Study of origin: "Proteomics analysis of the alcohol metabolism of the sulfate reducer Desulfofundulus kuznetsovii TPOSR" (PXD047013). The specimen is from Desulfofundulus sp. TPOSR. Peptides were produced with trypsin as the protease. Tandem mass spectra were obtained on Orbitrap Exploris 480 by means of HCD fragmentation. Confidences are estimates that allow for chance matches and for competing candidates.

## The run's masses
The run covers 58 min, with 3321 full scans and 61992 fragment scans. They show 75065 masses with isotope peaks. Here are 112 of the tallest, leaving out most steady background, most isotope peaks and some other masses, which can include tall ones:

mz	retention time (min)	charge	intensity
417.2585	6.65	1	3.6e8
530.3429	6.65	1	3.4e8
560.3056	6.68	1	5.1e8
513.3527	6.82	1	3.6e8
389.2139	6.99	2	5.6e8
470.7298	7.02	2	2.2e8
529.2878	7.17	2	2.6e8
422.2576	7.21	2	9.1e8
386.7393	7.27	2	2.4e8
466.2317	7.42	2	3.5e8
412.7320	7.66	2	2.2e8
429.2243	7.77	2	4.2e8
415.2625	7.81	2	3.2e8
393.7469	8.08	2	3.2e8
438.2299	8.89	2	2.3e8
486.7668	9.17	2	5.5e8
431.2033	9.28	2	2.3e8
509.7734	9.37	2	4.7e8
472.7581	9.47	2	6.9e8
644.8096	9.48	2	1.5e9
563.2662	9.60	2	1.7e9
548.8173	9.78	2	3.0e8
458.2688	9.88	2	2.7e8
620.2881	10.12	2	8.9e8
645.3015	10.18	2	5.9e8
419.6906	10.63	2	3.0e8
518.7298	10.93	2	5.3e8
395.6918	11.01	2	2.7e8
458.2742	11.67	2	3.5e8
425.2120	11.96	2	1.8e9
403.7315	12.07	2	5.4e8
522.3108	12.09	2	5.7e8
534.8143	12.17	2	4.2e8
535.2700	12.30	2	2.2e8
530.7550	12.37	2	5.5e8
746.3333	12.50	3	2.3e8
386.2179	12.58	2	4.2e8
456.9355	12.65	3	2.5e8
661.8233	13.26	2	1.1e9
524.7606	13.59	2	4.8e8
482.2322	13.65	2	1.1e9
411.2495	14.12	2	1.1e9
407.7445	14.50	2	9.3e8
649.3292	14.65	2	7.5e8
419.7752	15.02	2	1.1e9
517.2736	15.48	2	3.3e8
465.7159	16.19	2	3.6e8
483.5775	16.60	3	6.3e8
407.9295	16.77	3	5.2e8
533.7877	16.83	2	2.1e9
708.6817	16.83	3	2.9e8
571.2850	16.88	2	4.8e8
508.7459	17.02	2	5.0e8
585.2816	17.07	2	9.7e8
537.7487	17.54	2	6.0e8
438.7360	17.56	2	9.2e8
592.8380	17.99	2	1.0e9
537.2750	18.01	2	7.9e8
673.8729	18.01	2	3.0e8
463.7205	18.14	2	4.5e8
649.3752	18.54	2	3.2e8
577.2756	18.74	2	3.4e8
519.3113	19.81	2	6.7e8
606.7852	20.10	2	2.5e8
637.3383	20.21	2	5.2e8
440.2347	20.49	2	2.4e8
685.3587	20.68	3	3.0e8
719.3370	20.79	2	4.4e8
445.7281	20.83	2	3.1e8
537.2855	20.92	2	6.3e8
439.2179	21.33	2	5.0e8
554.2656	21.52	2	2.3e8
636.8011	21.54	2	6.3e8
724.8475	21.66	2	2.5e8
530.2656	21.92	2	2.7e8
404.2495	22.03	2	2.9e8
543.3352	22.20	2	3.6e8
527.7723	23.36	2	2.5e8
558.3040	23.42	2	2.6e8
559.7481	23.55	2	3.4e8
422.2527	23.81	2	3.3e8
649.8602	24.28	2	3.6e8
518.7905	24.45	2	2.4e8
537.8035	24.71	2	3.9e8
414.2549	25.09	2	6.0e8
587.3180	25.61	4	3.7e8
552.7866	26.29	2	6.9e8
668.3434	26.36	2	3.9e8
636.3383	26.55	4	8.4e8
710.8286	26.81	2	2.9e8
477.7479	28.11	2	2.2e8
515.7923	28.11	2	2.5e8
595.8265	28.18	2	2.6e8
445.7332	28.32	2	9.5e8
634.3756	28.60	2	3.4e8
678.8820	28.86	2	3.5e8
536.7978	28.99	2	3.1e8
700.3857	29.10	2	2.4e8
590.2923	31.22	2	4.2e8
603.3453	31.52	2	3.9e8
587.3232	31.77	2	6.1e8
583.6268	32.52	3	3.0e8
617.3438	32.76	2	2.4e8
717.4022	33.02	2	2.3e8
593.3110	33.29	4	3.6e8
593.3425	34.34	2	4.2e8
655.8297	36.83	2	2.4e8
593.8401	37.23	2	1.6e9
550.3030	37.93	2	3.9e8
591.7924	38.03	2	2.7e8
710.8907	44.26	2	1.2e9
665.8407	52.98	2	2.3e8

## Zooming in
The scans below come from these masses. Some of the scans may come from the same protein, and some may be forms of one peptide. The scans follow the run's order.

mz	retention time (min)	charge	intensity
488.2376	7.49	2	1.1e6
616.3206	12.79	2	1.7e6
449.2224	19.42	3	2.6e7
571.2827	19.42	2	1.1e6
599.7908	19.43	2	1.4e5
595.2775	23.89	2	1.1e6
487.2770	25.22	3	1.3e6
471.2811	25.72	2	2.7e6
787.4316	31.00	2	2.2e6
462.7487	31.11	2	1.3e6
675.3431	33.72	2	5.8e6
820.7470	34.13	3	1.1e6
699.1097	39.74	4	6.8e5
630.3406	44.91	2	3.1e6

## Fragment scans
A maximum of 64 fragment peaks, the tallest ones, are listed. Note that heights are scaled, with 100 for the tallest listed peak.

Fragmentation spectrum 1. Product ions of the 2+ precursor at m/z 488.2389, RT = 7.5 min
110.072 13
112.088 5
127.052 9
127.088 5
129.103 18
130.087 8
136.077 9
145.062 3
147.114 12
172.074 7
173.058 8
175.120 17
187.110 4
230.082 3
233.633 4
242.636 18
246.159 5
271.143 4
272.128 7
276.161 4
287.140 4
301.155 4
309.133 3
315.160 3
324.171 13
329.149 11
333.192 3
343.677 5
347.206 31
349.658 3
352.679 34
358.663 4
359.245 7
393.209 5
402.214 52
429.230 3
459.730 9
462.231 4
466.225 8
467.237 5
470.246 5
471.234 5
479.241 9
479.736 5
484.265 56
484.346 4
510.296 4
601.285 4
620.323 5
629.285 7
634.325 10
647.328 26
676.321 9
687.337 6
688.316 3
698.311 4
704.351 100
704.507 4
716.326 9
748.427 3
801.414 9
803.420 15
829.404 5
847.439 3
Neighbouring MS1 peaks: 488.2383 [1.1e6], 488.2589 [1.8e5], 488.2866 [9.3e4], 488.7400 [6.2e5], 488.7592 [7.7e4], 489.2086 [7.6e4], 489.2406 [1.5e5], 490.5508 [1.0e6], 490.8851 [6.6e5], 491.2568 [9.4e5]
Fragment matches:
m/z 175.12: y1+
m/z 246.16: y2+
m/z 347.21: y3+
m/z 484.27: y4+
m/z 242.64: y4++
m/z 647.33: y5+
m/z 324.17: y5++
m/z 704.35: y6+
m/z 352.68: y6++
m/z 803.42: y7+
m/z 402.21: y7++
m/z 459.73: y8++
m/z 173.06: b2+
m/z 272.13: b3+
m/z 329.15: b4+
m/z 467.24: y4-NH3+
m/z 233.63: y4-H2O++
m/z 315.16: y5-H2O++
m/z 343.68: y6-H2O++
m/z 393.21: y7-H2O++
m/z 145.06: a2+
m/z 301.16: a4+
m/z 110.07: imm. H
m/z 112.09: imm. R-NH3
m/z 136.08: imm. Y
Suggested sequence: GDVGYHTAR (prob. 99%)
Protein: GTP cyclohydrolase 1 type 2 homolog (SAMN02745219_03360, A0A1M6M826, Desulfofundulus thermosubterraneus)

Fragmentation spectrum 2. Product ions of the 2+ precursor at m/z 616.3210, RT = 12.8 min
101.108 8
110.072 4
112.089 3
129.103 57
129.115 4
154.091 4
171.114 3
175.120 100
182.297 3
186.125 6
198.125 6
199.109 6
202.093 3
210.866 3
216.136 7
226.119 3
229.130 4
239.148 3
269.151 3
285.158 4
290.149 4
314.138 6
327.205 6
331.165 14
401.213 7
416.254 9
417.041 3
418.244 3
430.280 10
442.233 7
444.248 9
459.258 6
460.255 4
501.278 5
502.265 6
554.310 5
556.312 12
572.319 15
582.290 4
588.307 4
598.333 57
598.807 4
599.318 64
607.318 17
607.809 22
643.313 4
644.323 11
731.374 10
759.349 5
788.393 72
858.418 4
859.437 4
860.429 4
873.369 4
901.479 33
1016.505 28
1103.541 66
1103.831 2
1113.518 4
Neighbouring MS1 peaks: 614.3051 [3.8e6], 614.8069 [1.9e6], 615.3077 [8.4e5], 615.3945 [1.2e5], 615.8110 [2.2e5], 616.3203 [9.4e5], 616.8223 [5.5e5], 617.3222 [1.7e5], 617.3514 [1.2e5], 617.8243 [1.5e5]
Fragment matches:
m/z 175.12: y1+
m/z 430.28: y4+
m/z 731.37: y7+
m/z 788.39: y8+
m/z 901.48: y9+
m/z 1016.51: y10+
m/z 1103.54: y11+
m/z 216.14: b2+
m/z 331.17: b3+
m/z 444.25: b4+
m/z 229.13: y2-NH3+
m/z 598.33: y6-H2O+
m/z 599.32: y6-NH3+
m/z 198.13: b2-H2O+
m/z 199.11: b2-NH3+
m/z 314.14: b3-NH3+
m/z 101.11: a1+
m/z 416.25: a4+
m/z 607.32: precursor-H2O++
m/z 607.81: precursor-NH3++
m/z 171.11: internal-IG
m/z 112.09: imm. R-NH3
m/z 129.12: imm. R
Suggested sequence: KSDIGDGEALAR (prob. 99%)
Protein: tRNA modification GTPase MnmE (mnmE, A0A1M6D2D5, Desulfofundulus thermosubterraneus)

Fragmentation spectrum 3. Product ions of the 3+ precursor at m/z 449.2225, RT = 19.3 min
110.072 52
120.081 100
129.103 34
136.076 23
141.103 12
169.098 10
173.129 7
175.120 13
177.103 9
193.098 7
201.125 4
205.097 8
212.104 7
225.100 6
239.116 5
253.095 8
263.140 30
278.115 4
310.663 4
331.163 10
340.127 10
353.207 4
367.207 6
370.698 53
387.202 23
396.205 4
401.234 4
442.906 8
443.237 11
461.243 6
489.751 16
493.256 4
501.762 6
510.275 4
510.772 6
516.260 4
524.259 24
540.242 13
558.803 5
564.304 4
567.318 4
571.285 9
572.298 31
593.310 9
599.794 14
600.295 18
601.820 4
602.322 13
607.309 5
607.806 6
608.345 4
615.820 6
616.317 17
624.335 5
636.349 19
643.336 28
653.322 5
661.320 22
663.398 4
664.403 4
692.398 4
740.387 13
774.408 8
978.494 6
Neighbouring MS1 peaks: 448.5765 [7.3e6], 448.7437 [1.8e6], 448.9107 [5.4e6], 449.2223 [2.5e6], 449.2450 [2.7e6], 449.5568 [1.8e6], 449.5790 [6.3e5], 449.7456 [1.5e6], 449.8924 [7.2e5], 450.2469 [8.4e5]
Fragment matches:
m/z 175.12: y1+
m/z 387.20: y3+
m/z 524.26: y4+
m/z 661.32: y5+
m/z 331.16: y5++
m/z 774.41: y6+
m/z 461.24: y7++
m/z 978.49: y8+
m/z 489.75: y8++
m/z 571.29: y9++
m/z 599.79: y10++
m/z 205.10: b2+
m/z 177.10: a2+
m/z 278.12: internal-GYG
m/z 110.07: imm. H
m/z 120.08: imm. F
m/z 136.08: imm. Y
m/z 600.30: y10++ iso1
Suggested sequence: FGYGFIHHPDR (prob. 99%)
Protein: Formate dehydrogenase subunit alpha (GFC01_00115, A0A6N7IL58, Desulfofundulus thermobenzoicus)

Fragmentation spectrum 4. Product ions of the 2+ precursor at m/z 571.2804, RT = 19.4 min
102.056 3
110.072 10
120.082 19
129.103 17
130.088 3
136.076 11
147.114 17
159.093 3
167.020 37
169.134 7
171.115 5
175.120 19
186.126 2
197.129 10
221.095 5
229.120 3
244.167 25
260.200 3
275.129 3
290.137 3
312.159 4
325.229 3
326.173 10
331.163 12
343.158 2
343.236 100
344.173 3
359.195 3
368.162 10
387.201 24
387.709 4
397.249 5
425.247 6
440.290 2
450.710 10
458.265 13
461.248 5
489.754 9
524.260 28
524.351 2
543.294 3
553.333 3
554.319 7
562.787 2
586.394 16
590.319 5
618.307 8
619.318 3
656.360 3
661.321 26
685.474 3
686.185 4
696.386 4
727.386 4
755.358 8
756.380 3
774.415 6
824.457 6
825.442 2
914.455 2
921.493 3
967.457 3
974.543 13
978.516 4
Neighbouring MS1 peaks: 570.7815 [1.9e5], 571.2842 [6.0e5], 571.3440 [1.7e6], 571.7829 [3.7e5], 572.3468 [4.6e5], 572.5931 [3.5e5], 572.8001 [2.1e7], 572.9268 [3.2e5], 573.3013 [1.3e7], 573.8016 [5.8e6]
Against scan 3, this peptide measures about 204.10 Da lighter. The two peak together, so the shorter may have broken off the longer in the ion source. Recurring here: scan 3's y1+, y3+, y4+, y5+, y5++, y6+, y7++ and y8++.
Fragment matches:
m/z 175.12: y1+
m/z 387.20: y3+
m/z 524.26: y4+
m/z 661.32: y5+
m/z 331.16: y5++
m/z 774.42: y6+
m/z 387.71: y6++
m/z 461.25: y7++
m/z 489.75: y8++
m/z 221.10: b2+
m/z 368.16: b3+
m/z 618.31: b5+
m/z 755.36: b6+
m/z 967.46: b8+
m/z 756.38: y6-H2O+
m/z 110.07: imm. H
m/z 120.08: imm. F
m/z 136.08: imm. Y
Suggested sequence: YGFIHHPDR (prob. 90%)
Protein: Formate dehydrogenase subunit alpha (GFC01_00115, A0A6N7IL58, Desulfofundulus thermobenzoicus)

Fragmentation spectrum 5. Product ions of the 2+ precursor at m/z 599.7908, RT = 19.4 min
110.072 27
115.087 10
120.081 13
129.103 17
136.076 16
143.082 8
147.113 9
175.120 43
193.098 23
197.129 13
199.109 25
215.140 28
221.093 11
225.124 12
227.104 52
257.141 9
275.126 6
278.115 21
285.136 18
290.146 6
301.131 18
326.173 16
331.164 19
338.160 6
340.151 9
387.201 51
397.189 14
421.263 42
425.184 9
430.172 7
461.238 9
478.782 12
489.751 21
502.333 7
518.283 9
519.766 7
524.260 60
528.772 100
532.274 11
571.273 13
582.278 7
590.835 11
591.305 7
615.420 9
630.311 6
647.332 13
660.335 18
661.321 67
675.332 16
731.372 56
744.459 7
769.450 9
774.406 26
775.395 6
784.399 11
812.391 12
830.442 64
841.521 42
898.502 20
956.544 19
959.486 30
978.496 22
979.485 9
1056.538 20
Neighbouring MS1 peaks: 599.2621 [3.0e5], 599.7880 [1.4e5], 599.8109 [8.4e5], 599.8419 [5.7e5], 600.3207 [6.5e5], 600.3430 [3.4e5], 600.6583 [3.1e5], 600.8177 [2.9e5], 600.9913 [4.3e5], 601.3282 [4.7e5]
Against scan 4, the neutral mass is about 57.02 Da heavier. The peaks in common include scan 4's y1+, y3+, y4+, y5+, y5++, y6+, y7++ and y8++. Moved by the same mass: scan 4's b2+ to 278.12 (b3+ here), b3+ to 425.18 (b4+ here), b5+ to 675.33 (b6+ here), b6+ to 812.39 (b7+ here).
Fragment matches:
m/z 175.12: y1+
m/z 290.15: y2+
m/z 387.20: y3+
m/z 524.26: y4+
m/z 661.32: y5+
m/z 331.16: y5++
m/z 774.41: y6+
m/z 461.24: y7++
m/z 978.50: y8+
m/z 489.75: y8++
m/z 221.09: b2+
m/z 278.12: b3+
m/z 425.18: b4+
m/z 675.33: b6+
m/z 812.39: b7+
m/z 193.10: a2+
m/z 397.19: a4+
m/z 647.33: a6+
m/z 784.40: a7+
m/z 110.07: imm. H
m/z 120.08: imm. F
m/z 136.08: imm. Y
Suggested sequence: GYGFIHHPDR (prob. 90%)
Protein: Formate dehydrogenase subunit alpha (GFC01_00115, A0A6N7IL58, Desulfofundulus thermobenzoicus)

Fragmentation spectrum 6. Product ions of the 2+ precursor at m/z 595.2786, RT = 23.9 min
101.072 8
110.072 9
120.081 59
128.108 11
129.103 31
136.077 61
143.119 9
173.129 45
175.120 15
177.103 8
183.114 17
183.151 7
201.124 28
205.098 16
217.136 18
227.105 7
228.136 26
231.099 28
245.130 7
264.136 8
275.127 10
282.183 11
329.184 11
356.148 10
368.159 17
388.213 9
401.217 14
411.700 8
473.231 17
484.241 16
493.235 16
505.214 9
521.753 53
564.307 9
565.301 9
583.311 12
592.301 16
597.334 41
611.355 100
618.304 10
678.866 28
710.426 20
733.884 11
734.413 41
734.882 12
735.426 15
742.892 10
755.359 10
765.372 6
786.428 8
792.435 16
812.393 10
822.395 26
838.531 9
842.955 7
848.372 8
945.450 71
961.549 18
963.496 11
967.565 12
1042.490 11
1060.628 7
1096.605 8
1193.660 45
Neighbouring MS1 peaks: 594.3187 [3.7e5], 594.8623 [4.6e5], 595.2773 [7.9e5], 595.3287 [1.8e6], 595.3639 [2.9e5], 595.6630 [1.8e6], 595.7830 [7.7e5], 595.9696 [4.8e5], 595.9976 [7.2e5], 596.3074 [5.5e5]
Against scan 3, the neutral mass is about 156.10 Da lighter. Shared peaks include scan 3's b2+. Moved by the same mass, divided by the ion's charge: scan 3's y3+ to 231.10 (y2+ here), y5+ to 505.21 (y4+ here), y6+ to 618.30 (y5+ here), y9++ to 493.24 (y8++ here).
Fragment matches:
m/z 231.10: y2+
m/z 505.21: y4+
m/z 618.30: y5+
m/z 765.37: y6+
m/z 493.24: y8++
m/z 1042.49: y9+
m/z 205.10: b2+
m/z 368.16: b3+
m/z 822.40: b7+
m/z 411.70: b7++
m/z 177.10: a2+
m/z 388.21: internal-IHH
m/z 110.07: imm. H
m/z 120.08: imm. F
m/z 136.08: imm. Y
Suggested sequence: FGYGFIHHPD (prob. 95%)
Protein: Formate dehydrogenase subunit alpha (GFC01_00115, A0A6N7IL58, Desulfofundulus thermobenzoicus)

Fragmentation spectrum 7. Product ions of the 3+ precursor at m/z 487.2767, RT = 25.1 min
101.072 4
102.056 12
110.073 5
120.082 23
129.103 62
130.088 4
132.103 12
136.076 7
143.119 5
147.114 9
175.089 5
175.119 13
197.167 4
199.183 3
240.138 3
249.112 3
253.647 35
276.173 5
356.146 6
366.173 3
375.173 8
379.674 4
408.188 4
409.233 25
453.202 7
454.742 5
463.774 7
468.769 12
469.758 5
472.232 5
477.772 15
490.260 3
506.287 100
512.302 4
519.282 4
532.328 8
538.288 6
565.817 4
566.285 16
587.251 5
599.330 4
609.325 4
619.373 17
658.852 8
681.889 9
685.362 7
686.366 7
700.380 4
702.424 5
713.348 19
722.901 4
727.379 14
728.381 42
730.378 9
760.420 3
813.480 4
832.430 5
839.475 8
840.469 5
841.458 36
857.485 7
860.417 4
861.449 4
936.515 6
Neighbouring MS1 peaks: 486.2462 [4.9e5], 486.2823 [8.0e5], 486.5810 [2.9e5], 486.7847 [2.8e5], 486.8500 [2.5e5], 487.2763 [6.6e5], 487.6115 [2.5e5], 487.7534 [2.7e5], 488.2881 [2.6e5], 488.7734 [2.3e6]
Fragment matches:
m/z 175.12: y1+
m/z 409.23: y3+
m/z 506.29: y4+
m/z 253.65: y4++
m/z 619.37: y5+
m/z 681.89: y11++
m/z 453.20: b4+
m/z 566.29: b5+
m/z 713.35: b6+
m/z 841.46: b7+
m/z 477.77: b8++
m/z 936.52: b8-H2O+
m/z 468.77: b8-H2O++
m/z 565.82: b10-H2O++
m/z 538.29: a5+
m/z 685.36: a6+
m/z 276.17: internal-FK
m/z 356.15: internal-PEE
m/z 102.06: imm. E
m/z 110.07: imm. H
m/z 120.08: imm. F
Suggested sequence: PPEEIFKLPPHR (prob. 99%)
Protein: Putative pyruvate, phosphate dikinase regulatory protein (SAMN02745219_00018, A0A1M6A5T5, Desulfofundulus thermosubterraneus)

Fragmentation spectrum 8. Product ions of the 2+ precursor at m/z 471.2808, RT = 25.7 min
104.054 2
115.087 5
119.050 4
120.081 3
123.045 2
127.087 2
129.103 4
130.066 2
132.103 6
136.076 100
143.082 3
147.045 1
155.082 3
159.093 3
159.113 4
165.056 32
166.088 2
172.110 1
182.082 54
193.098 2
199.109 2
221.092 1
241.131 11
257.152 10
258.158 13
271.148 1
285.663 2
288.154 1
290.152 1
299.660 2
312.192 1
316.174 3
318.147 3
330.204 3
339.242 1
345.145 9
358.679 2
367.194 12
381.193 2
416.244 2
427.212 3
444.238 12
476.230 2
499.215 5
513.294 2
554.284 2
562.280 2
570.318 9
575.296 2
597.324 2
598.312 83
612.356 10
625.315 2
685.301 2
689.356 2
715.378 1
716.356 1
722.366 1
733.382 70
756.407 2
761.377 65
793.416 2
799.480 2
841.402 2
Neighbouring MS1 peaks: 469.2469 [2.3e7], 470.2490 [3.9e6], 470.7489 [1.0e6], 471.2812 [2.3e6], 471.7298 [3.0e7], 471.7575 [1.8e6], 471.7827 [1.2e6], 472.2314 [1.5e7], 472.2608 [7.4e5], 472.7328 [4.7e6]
Fragment matches: nothing assigned
Suggested sequence: unknown

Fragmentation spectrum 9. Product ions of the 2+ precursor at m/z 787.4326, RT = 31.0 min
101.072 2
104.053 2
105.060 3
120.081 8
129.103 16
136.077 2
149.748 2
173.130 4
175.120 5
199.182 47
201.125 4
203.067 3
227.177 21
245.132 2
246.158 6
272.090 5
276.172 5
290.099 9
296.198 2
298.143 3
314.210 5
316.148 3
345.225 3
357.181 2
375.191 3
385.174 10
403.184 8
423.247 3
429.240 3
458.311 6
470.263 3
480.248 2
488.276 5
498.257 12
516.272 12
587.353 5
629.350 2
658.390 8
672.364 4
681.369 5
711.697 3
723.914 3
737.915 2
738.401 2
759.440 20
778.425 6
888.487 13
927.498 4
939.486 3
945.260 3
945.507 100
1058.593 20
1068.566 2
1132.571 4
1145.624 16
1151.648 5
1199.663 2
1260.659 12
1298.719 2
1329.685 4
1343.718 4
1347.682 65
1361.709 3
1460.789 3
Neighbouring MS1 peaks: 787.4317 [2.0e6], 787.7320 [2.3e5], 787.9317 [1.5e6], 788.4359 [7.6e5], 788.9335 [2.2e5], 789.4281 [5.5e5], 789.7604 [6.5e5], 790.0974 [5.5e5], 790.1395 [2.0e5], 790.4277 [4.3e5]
Fragment matches:
m/z 175.12: y1+
m/z 246.16: y2+
m/z 345.23: y3+
m/z 458.31: y4+
m/z 587.35: y5+
m/z 658.39: y6+
m/z 759.44: y7+
m/z 888.49: y8+
m/z 945.51: y9+
m/z 1058.59: y10+
m/z 1145.62: y11+
m/z 1260.66: y12+
m/z 1347.68: y13+
m/z 227.18: b2+
m/z 314.21: b3+
m/z 429.24: b4+
m/z 516.27: b5+
m/z 629.35: b6+
m/z 927.50: y9-H2O+
m/z 1329.69: y13-H2O+
m/z 296.20: b3-H2O+
m/z 498.26: b5-H2O+
m/z 199.18: a2+
m/z 488.28: a5+
m/z 778.43: precursor-H2O++
m/z 173.13: internal-IS-CO
m/z 201.13: internal-IS
m/z 203.07: internal-SD
m/z 272.09: internal-SDS-H2O
m/z 290.10: internal-SDS
m/z 403.18: internal-ISDS
Suggested sequence: IISDSIGETAELVAR (prob. 99%)
Protein: Putative pyruvate, phosphate dikinase regulatory protein (SAMN02745219_00018, A0A1M6A5T5, Desulfofundulus thermosubterraneus)

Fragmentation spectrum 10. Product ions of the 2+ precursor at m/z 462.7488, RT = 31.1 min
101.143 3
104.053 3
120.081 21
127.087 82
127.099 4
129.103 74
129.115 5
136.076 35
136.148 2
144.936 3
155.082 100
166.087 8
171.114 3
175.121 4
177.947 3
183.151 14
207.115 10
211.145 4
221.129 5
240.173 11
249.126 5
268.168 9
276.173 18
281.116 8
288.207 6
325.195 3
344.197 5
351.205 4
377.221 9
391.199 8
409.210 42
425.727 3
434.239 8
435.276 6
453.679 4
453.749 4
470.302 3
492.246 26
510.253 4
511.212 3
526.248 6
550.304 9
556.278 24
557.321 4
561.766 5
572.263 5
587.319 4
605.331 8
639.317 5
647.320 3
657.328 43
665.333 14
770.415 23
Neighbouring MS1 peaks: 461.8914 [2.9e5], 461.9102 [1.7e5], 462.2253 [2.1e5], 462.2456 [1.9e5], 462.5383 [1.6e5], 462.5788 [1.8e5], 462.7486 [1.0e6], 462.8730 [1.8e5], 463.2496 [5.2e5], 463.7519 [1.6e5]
Fragment matches:
m/z 166.09: y1+
m/z 281.12: y2+
m/z 409.21: y3+
m/z 556.28: y4+
m/z 657.33: y5+
m/z 770.42: y6+
m/z 434.24: y7++
m/z 155.08: b2+
m/z 268.17: b3+
m/z 391.20: y3-H2O+
m/z 639.32: y5-H2O+
m/z 425.73: y7-NH3++
m/z 351.21: b4-H2O+
m/z 127.09: a2+
m/z 240.17: a3+
m/z 453.75: precursor-H2O++
m/z 183.15: internal-PI-CO
m/z 211.15: internal-PI
m/z 221.13: internal-TF-CO
m/z 249.13: internal-TF
m/z 276.17: internal-FK
m/z 377.22: internal-TFK
m/z 492.25: internal-TFKD
m/z 120.08: imm. F
Suggested sequence: GPITFKDF (prob. 99%)
Protein: SAM-dependent methyltransferase, MidA family (SAMN02745219_02514, A0A1M6J5F2, Desulfofundulus thermosubterraneus)

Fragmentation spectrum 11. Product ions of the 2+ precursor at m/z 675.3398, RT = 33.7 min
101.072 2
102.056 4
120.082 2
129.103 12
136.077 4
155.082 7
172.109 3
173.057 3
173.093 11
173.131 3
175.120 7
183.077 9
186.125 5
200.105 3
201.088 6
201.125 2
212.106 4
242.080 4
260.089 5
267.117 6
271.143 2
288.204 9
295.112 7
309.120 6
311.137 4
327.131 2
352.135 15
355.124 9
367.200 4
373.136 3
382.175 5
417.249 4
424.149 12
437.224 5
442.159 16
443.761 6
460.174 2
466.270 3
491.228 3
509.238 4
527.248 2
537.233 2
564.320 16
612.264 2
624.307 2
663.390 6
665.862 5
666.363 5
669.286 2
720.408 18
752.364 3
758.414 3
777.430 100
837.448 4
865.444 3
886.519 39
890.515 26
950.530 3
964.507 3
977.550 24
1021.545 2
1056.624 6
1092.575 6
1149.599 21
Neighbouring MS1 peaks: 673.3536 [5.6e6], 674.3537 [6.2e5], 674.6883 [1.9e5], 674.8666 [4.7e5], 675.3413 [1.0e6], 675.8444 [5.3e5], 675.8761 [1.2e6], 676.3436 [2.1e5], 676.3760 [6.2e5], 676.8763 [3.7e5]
Fragment matches:
m/z 175.12: y1+
m/z 288.20: y2+
m/z 417.25: y3+
m/z 564.32: y4+
m/z 663.39: y5+
m/z 720.41: y6+
m/z 777.43: y7+
m/z 890.52: y8+
m/z 977.55: y9+
m/z 1092.58: y10+
m/z 1149.60: y11+
m/z 201.09: b2+
m/z 373.14: b4+
m/z 460.17: b5+
m/z 183.08: b2-H2O+
m/z 355.12: b4-H2O+
m/z 442.16: b5-H2O+
m/z 612.26: b7-H2O+
m/z 669.29: b8-H2O+
m/z 102.06: a1+
m/z 173.09: a2+
m/z 173.06: internal-GD
m/z 173.13: internal-SL-CO
m/z 201.13: internal-SL
m/z 242.08: internal-GDS-H2O
m/z 260.09: internal-GDS
m/z 120.08: imm. F
Suggested sequence: EAGDSLGGVFEIR (prob. 99%)
Protein: Chorismate synthase (aroC, A0A1M6GF16, Desulfofundulus thermosubterraneus)

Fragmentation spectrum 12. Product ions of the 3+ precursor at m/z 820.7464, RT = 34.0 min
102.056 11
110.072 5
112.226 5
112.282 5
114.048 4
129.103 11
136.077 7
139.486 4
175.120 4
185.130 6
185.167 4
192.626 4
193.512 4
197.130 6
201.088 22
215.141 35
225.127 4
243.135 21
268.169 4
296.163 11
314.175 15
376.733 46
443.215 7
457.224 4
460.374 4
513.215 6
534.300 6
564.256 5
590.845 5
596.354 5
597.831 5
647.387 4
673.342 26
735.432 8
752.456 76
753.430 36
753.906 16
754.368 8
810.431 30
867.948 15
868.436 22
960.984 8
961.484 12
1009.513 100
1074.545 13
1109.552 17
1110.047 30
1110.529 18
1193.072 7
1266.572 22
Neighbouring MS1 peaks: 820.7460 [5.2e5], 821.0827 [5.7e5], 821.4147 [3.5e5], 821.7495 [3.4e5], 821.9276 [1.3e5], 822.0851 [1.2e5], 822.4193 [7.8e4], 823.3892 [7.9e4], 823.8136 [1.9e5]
Fragment matches:
m/z 175.12: y1+
m/z 752.46: y7+
m/z 376.73: y7++
m/z 810.43: y15++
m/z 867.95: y16++
m/z 960.98: y17++
m/z 1009.51: y18++
m/z 1109.55: y20++
m/z 243.14: b2+
m/z 314.18: b3+
m/z 443.22: b4+
m/z 735.43: y7-NH3+
m/z 225.13: b2-H2O+
m/z 296.16: b3-H2O+
m/z 102.06: a1+
m/z 215.14: a2+
m/z 185.13: internal-LA
m/z 197.13: internal-PV
m/z 201.09: internal-AE
m/z 268.17: internal-APV
m/z 513.22: internal-PWDN
m/z 961.48: y17++ iso1
m/z 1110.05: y20++ iso1
Suggested sequence: ELAEPWDNPGWQLGDPGAPVRR (prob. 90%)
Protein: GTP cyclohydrolase 1 type 2 homolog (SAMN02745219_03360, A0A1M6M826, Desulfofundulus thermosubterraneus)

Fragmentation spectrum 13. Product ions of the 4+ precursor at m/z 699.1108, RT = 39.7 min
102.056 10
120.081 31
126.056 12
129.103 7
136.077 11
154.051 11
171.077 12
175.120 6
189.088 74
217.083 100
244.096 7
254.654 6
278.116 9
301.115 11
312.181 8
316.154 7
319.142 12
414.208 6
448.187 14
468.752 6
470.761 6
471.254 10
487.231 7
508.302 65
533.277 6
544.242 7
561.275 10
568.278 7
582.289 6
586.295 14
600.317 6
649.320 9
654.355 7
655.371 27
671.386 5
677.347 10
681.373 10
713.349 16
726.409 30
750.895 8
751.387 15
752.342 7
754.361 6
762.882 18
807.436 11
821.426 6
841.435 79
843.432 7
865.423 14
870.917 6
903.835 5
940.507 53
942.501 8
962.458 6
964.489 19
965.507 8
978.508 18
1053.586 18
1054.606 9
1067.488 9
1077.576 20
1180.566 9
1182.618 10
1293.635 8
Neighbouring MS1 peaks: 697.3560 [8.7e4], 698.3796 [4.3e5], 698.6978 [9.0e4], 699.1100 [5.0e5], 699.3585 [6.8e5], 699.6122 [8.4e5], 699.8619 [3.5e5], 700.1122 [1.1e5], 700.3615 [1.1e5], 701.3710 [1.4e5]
Fragment matches:
m/z 175.12: y1+
m/z 312.18: y2+
m/z 508.30: y4+
m/z 254.65: y4++
m/z 655.37: y5+
m/z 726.41: y6+
m/z 841.44: y7+
m/z 940.51: y8+
m/z 470.76: y8++
m/z 1053.59: y9+
m/z 1182.62: y10+
m/z 677.35: y12++
m/z 750.90: y13++
m/z 807.44: y14++
m/z 217.08: b2+
m/z 316.15: b3+
m/z 1067.49: b11+
m/z 1180.57: b12+
m/z 1293.64: b13+
m/z 870.92: b17++
m/z 189.09: a2+
m/z 244.10: internal-NE
m/z 301.12: internal-GNE
m/z 319.14: internal-FGN
m/z 448.19: internal-FGNE
m/z 102.06: imm. E
m/z 120.08: imm. F
Suggested sequence: SEVGDTGHINGIIFGNELVDAFPVHR (prob. 99%)
Protein: SAM-dependent methyltransferase, MidA family (SAMN02745219_02514, A0A1M6J5F2, Desulfofundulus thermosubterraneus)

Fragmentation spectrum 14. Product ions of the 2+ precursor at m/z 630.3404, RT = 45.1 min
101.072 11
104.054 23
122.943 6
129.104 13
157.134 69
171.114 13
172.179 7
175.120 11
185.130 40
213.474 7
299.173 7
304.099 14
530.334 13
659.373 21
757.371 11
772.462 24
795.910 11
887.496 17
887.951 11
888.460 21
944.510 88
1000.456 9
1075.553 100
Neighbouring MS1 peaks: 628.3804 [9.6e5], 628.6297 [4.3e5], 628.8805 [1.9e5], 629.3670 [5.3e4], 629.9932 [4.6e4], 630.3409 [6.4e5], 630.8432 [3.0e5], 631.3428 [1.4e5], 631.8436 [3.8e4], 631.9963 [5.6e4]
Fragment matches:
m/z 175.12: y1+
m/z 530.33: y4+
m/z 659.37: y5+
m/z 772.46: y6+
m/z 887.50: y7+
m/z 944.51: y8+
m/z 1075.55: y9+
m/z 185.13: b2+
m/z 157.13: a2+
m/z 304.10: internal-MGD
m/z 104.05: imm. M
Suggested sequence: AIMGDLEELLR (prob. 99%)
Protein: tRNA modification GTPase MnmE (mnmE, A0A1M6D2D5, Desulfofundulus thermosubterraneus)

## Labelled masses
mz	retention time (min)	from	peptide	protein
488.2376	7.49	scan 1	GDVGYHTAR	GTP cyclohydrolase 1 type 2 homolog (A0A1M6M826)
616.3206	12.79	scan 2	KSDIGDGEALAR	mnmE
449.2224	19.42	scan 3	FGYGFIHHPDR	Formate dehydrogenase subunit alpha (A0A6N7IL58)
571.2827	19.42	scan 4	YGFIHHPDR	Formate dehydrogenase subunit alpha (A0A6N7IL58)
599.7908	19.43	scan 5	GYGFIHHPDR	Formate dehydrogenase subunit alpha (A0A6N7IL58)
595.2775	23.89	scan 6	FGYGFIHHPD	Formate dehydrogenase subunit alpha (A0A6N7IL58)
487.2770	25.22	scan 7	PPEEIFKLPPHR	Putative pyruvate, phosphate dikinase regulatory protein (A0A1M6A5T5)
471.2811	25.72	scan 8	no label	-
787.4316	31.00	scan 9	IISDSIGETAELVAR	Putative pyruvate, phosphate dikinase regulatory protein (A0A1M6A5T5)
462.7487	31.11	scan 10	GPITFKDF	SAM-dependent methyltransferase, MidA family (A0A1M6J5F2)
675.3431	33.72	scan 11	EAGDSLGGVFEIR	aroC
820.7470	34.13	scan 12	ELAEPWDNPGWQLGDPGAPVRR	GTP cyclohydrolase 1 type 2 homolog (A0A1M6M826)
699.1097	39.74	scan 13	SEVGDTGHINGIIFGNELVDAFPVHR	SAM-dependent methyltransferase, MidA family (A0A1M6J5F2)
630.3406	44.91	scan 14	AIMGDLEELLR	mnmE

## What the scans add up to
- Scans 1 and 12: 2 peptides of GTP cyclohydrolase 1 type 2 homolog (SAMN02745219_03360, A0A1M6M826, Desulfofundulus thermosubterraneus). These scans cover residues 19-40 and 309-317 of its 372 residues.
- Scans 2 and 14: 2 peptides of tRNA modification GTPase MnmE (mnmE, A0A1M6D2D5, Desulfofundulus thermosubterraneus). These scans cover residues 201-211 and 337-348 of its 461 residues.
- Scans 3, 4, 5 and 6: 4 peptides of Formate dehydrogenase subunit alpha (GFC01_00115, A0A6N7IL58, Desulfofundulus thermobenzoicus). These scans cover residues 266-276 of its 895 residues.
- Scans 7 and 9: 2 peptides of Putative pyruvate, phosphate dikinase regulatory protein (SAMN02745219_00018, A0A1M6A5T5, Desulfofundulus thermosubterraneus). These scans cover residues 26-40 and 198-209 of its 290 residues.
- Scans 10 and 13: 2 peptides of SAM-dependent methyltransferase, MidA family (SAMN02745219_02514, A0A1M6J5F2, Desulfofundulus thermosubterraneus). These scans cover residues 16-23 and 145-170 of its 383 residues.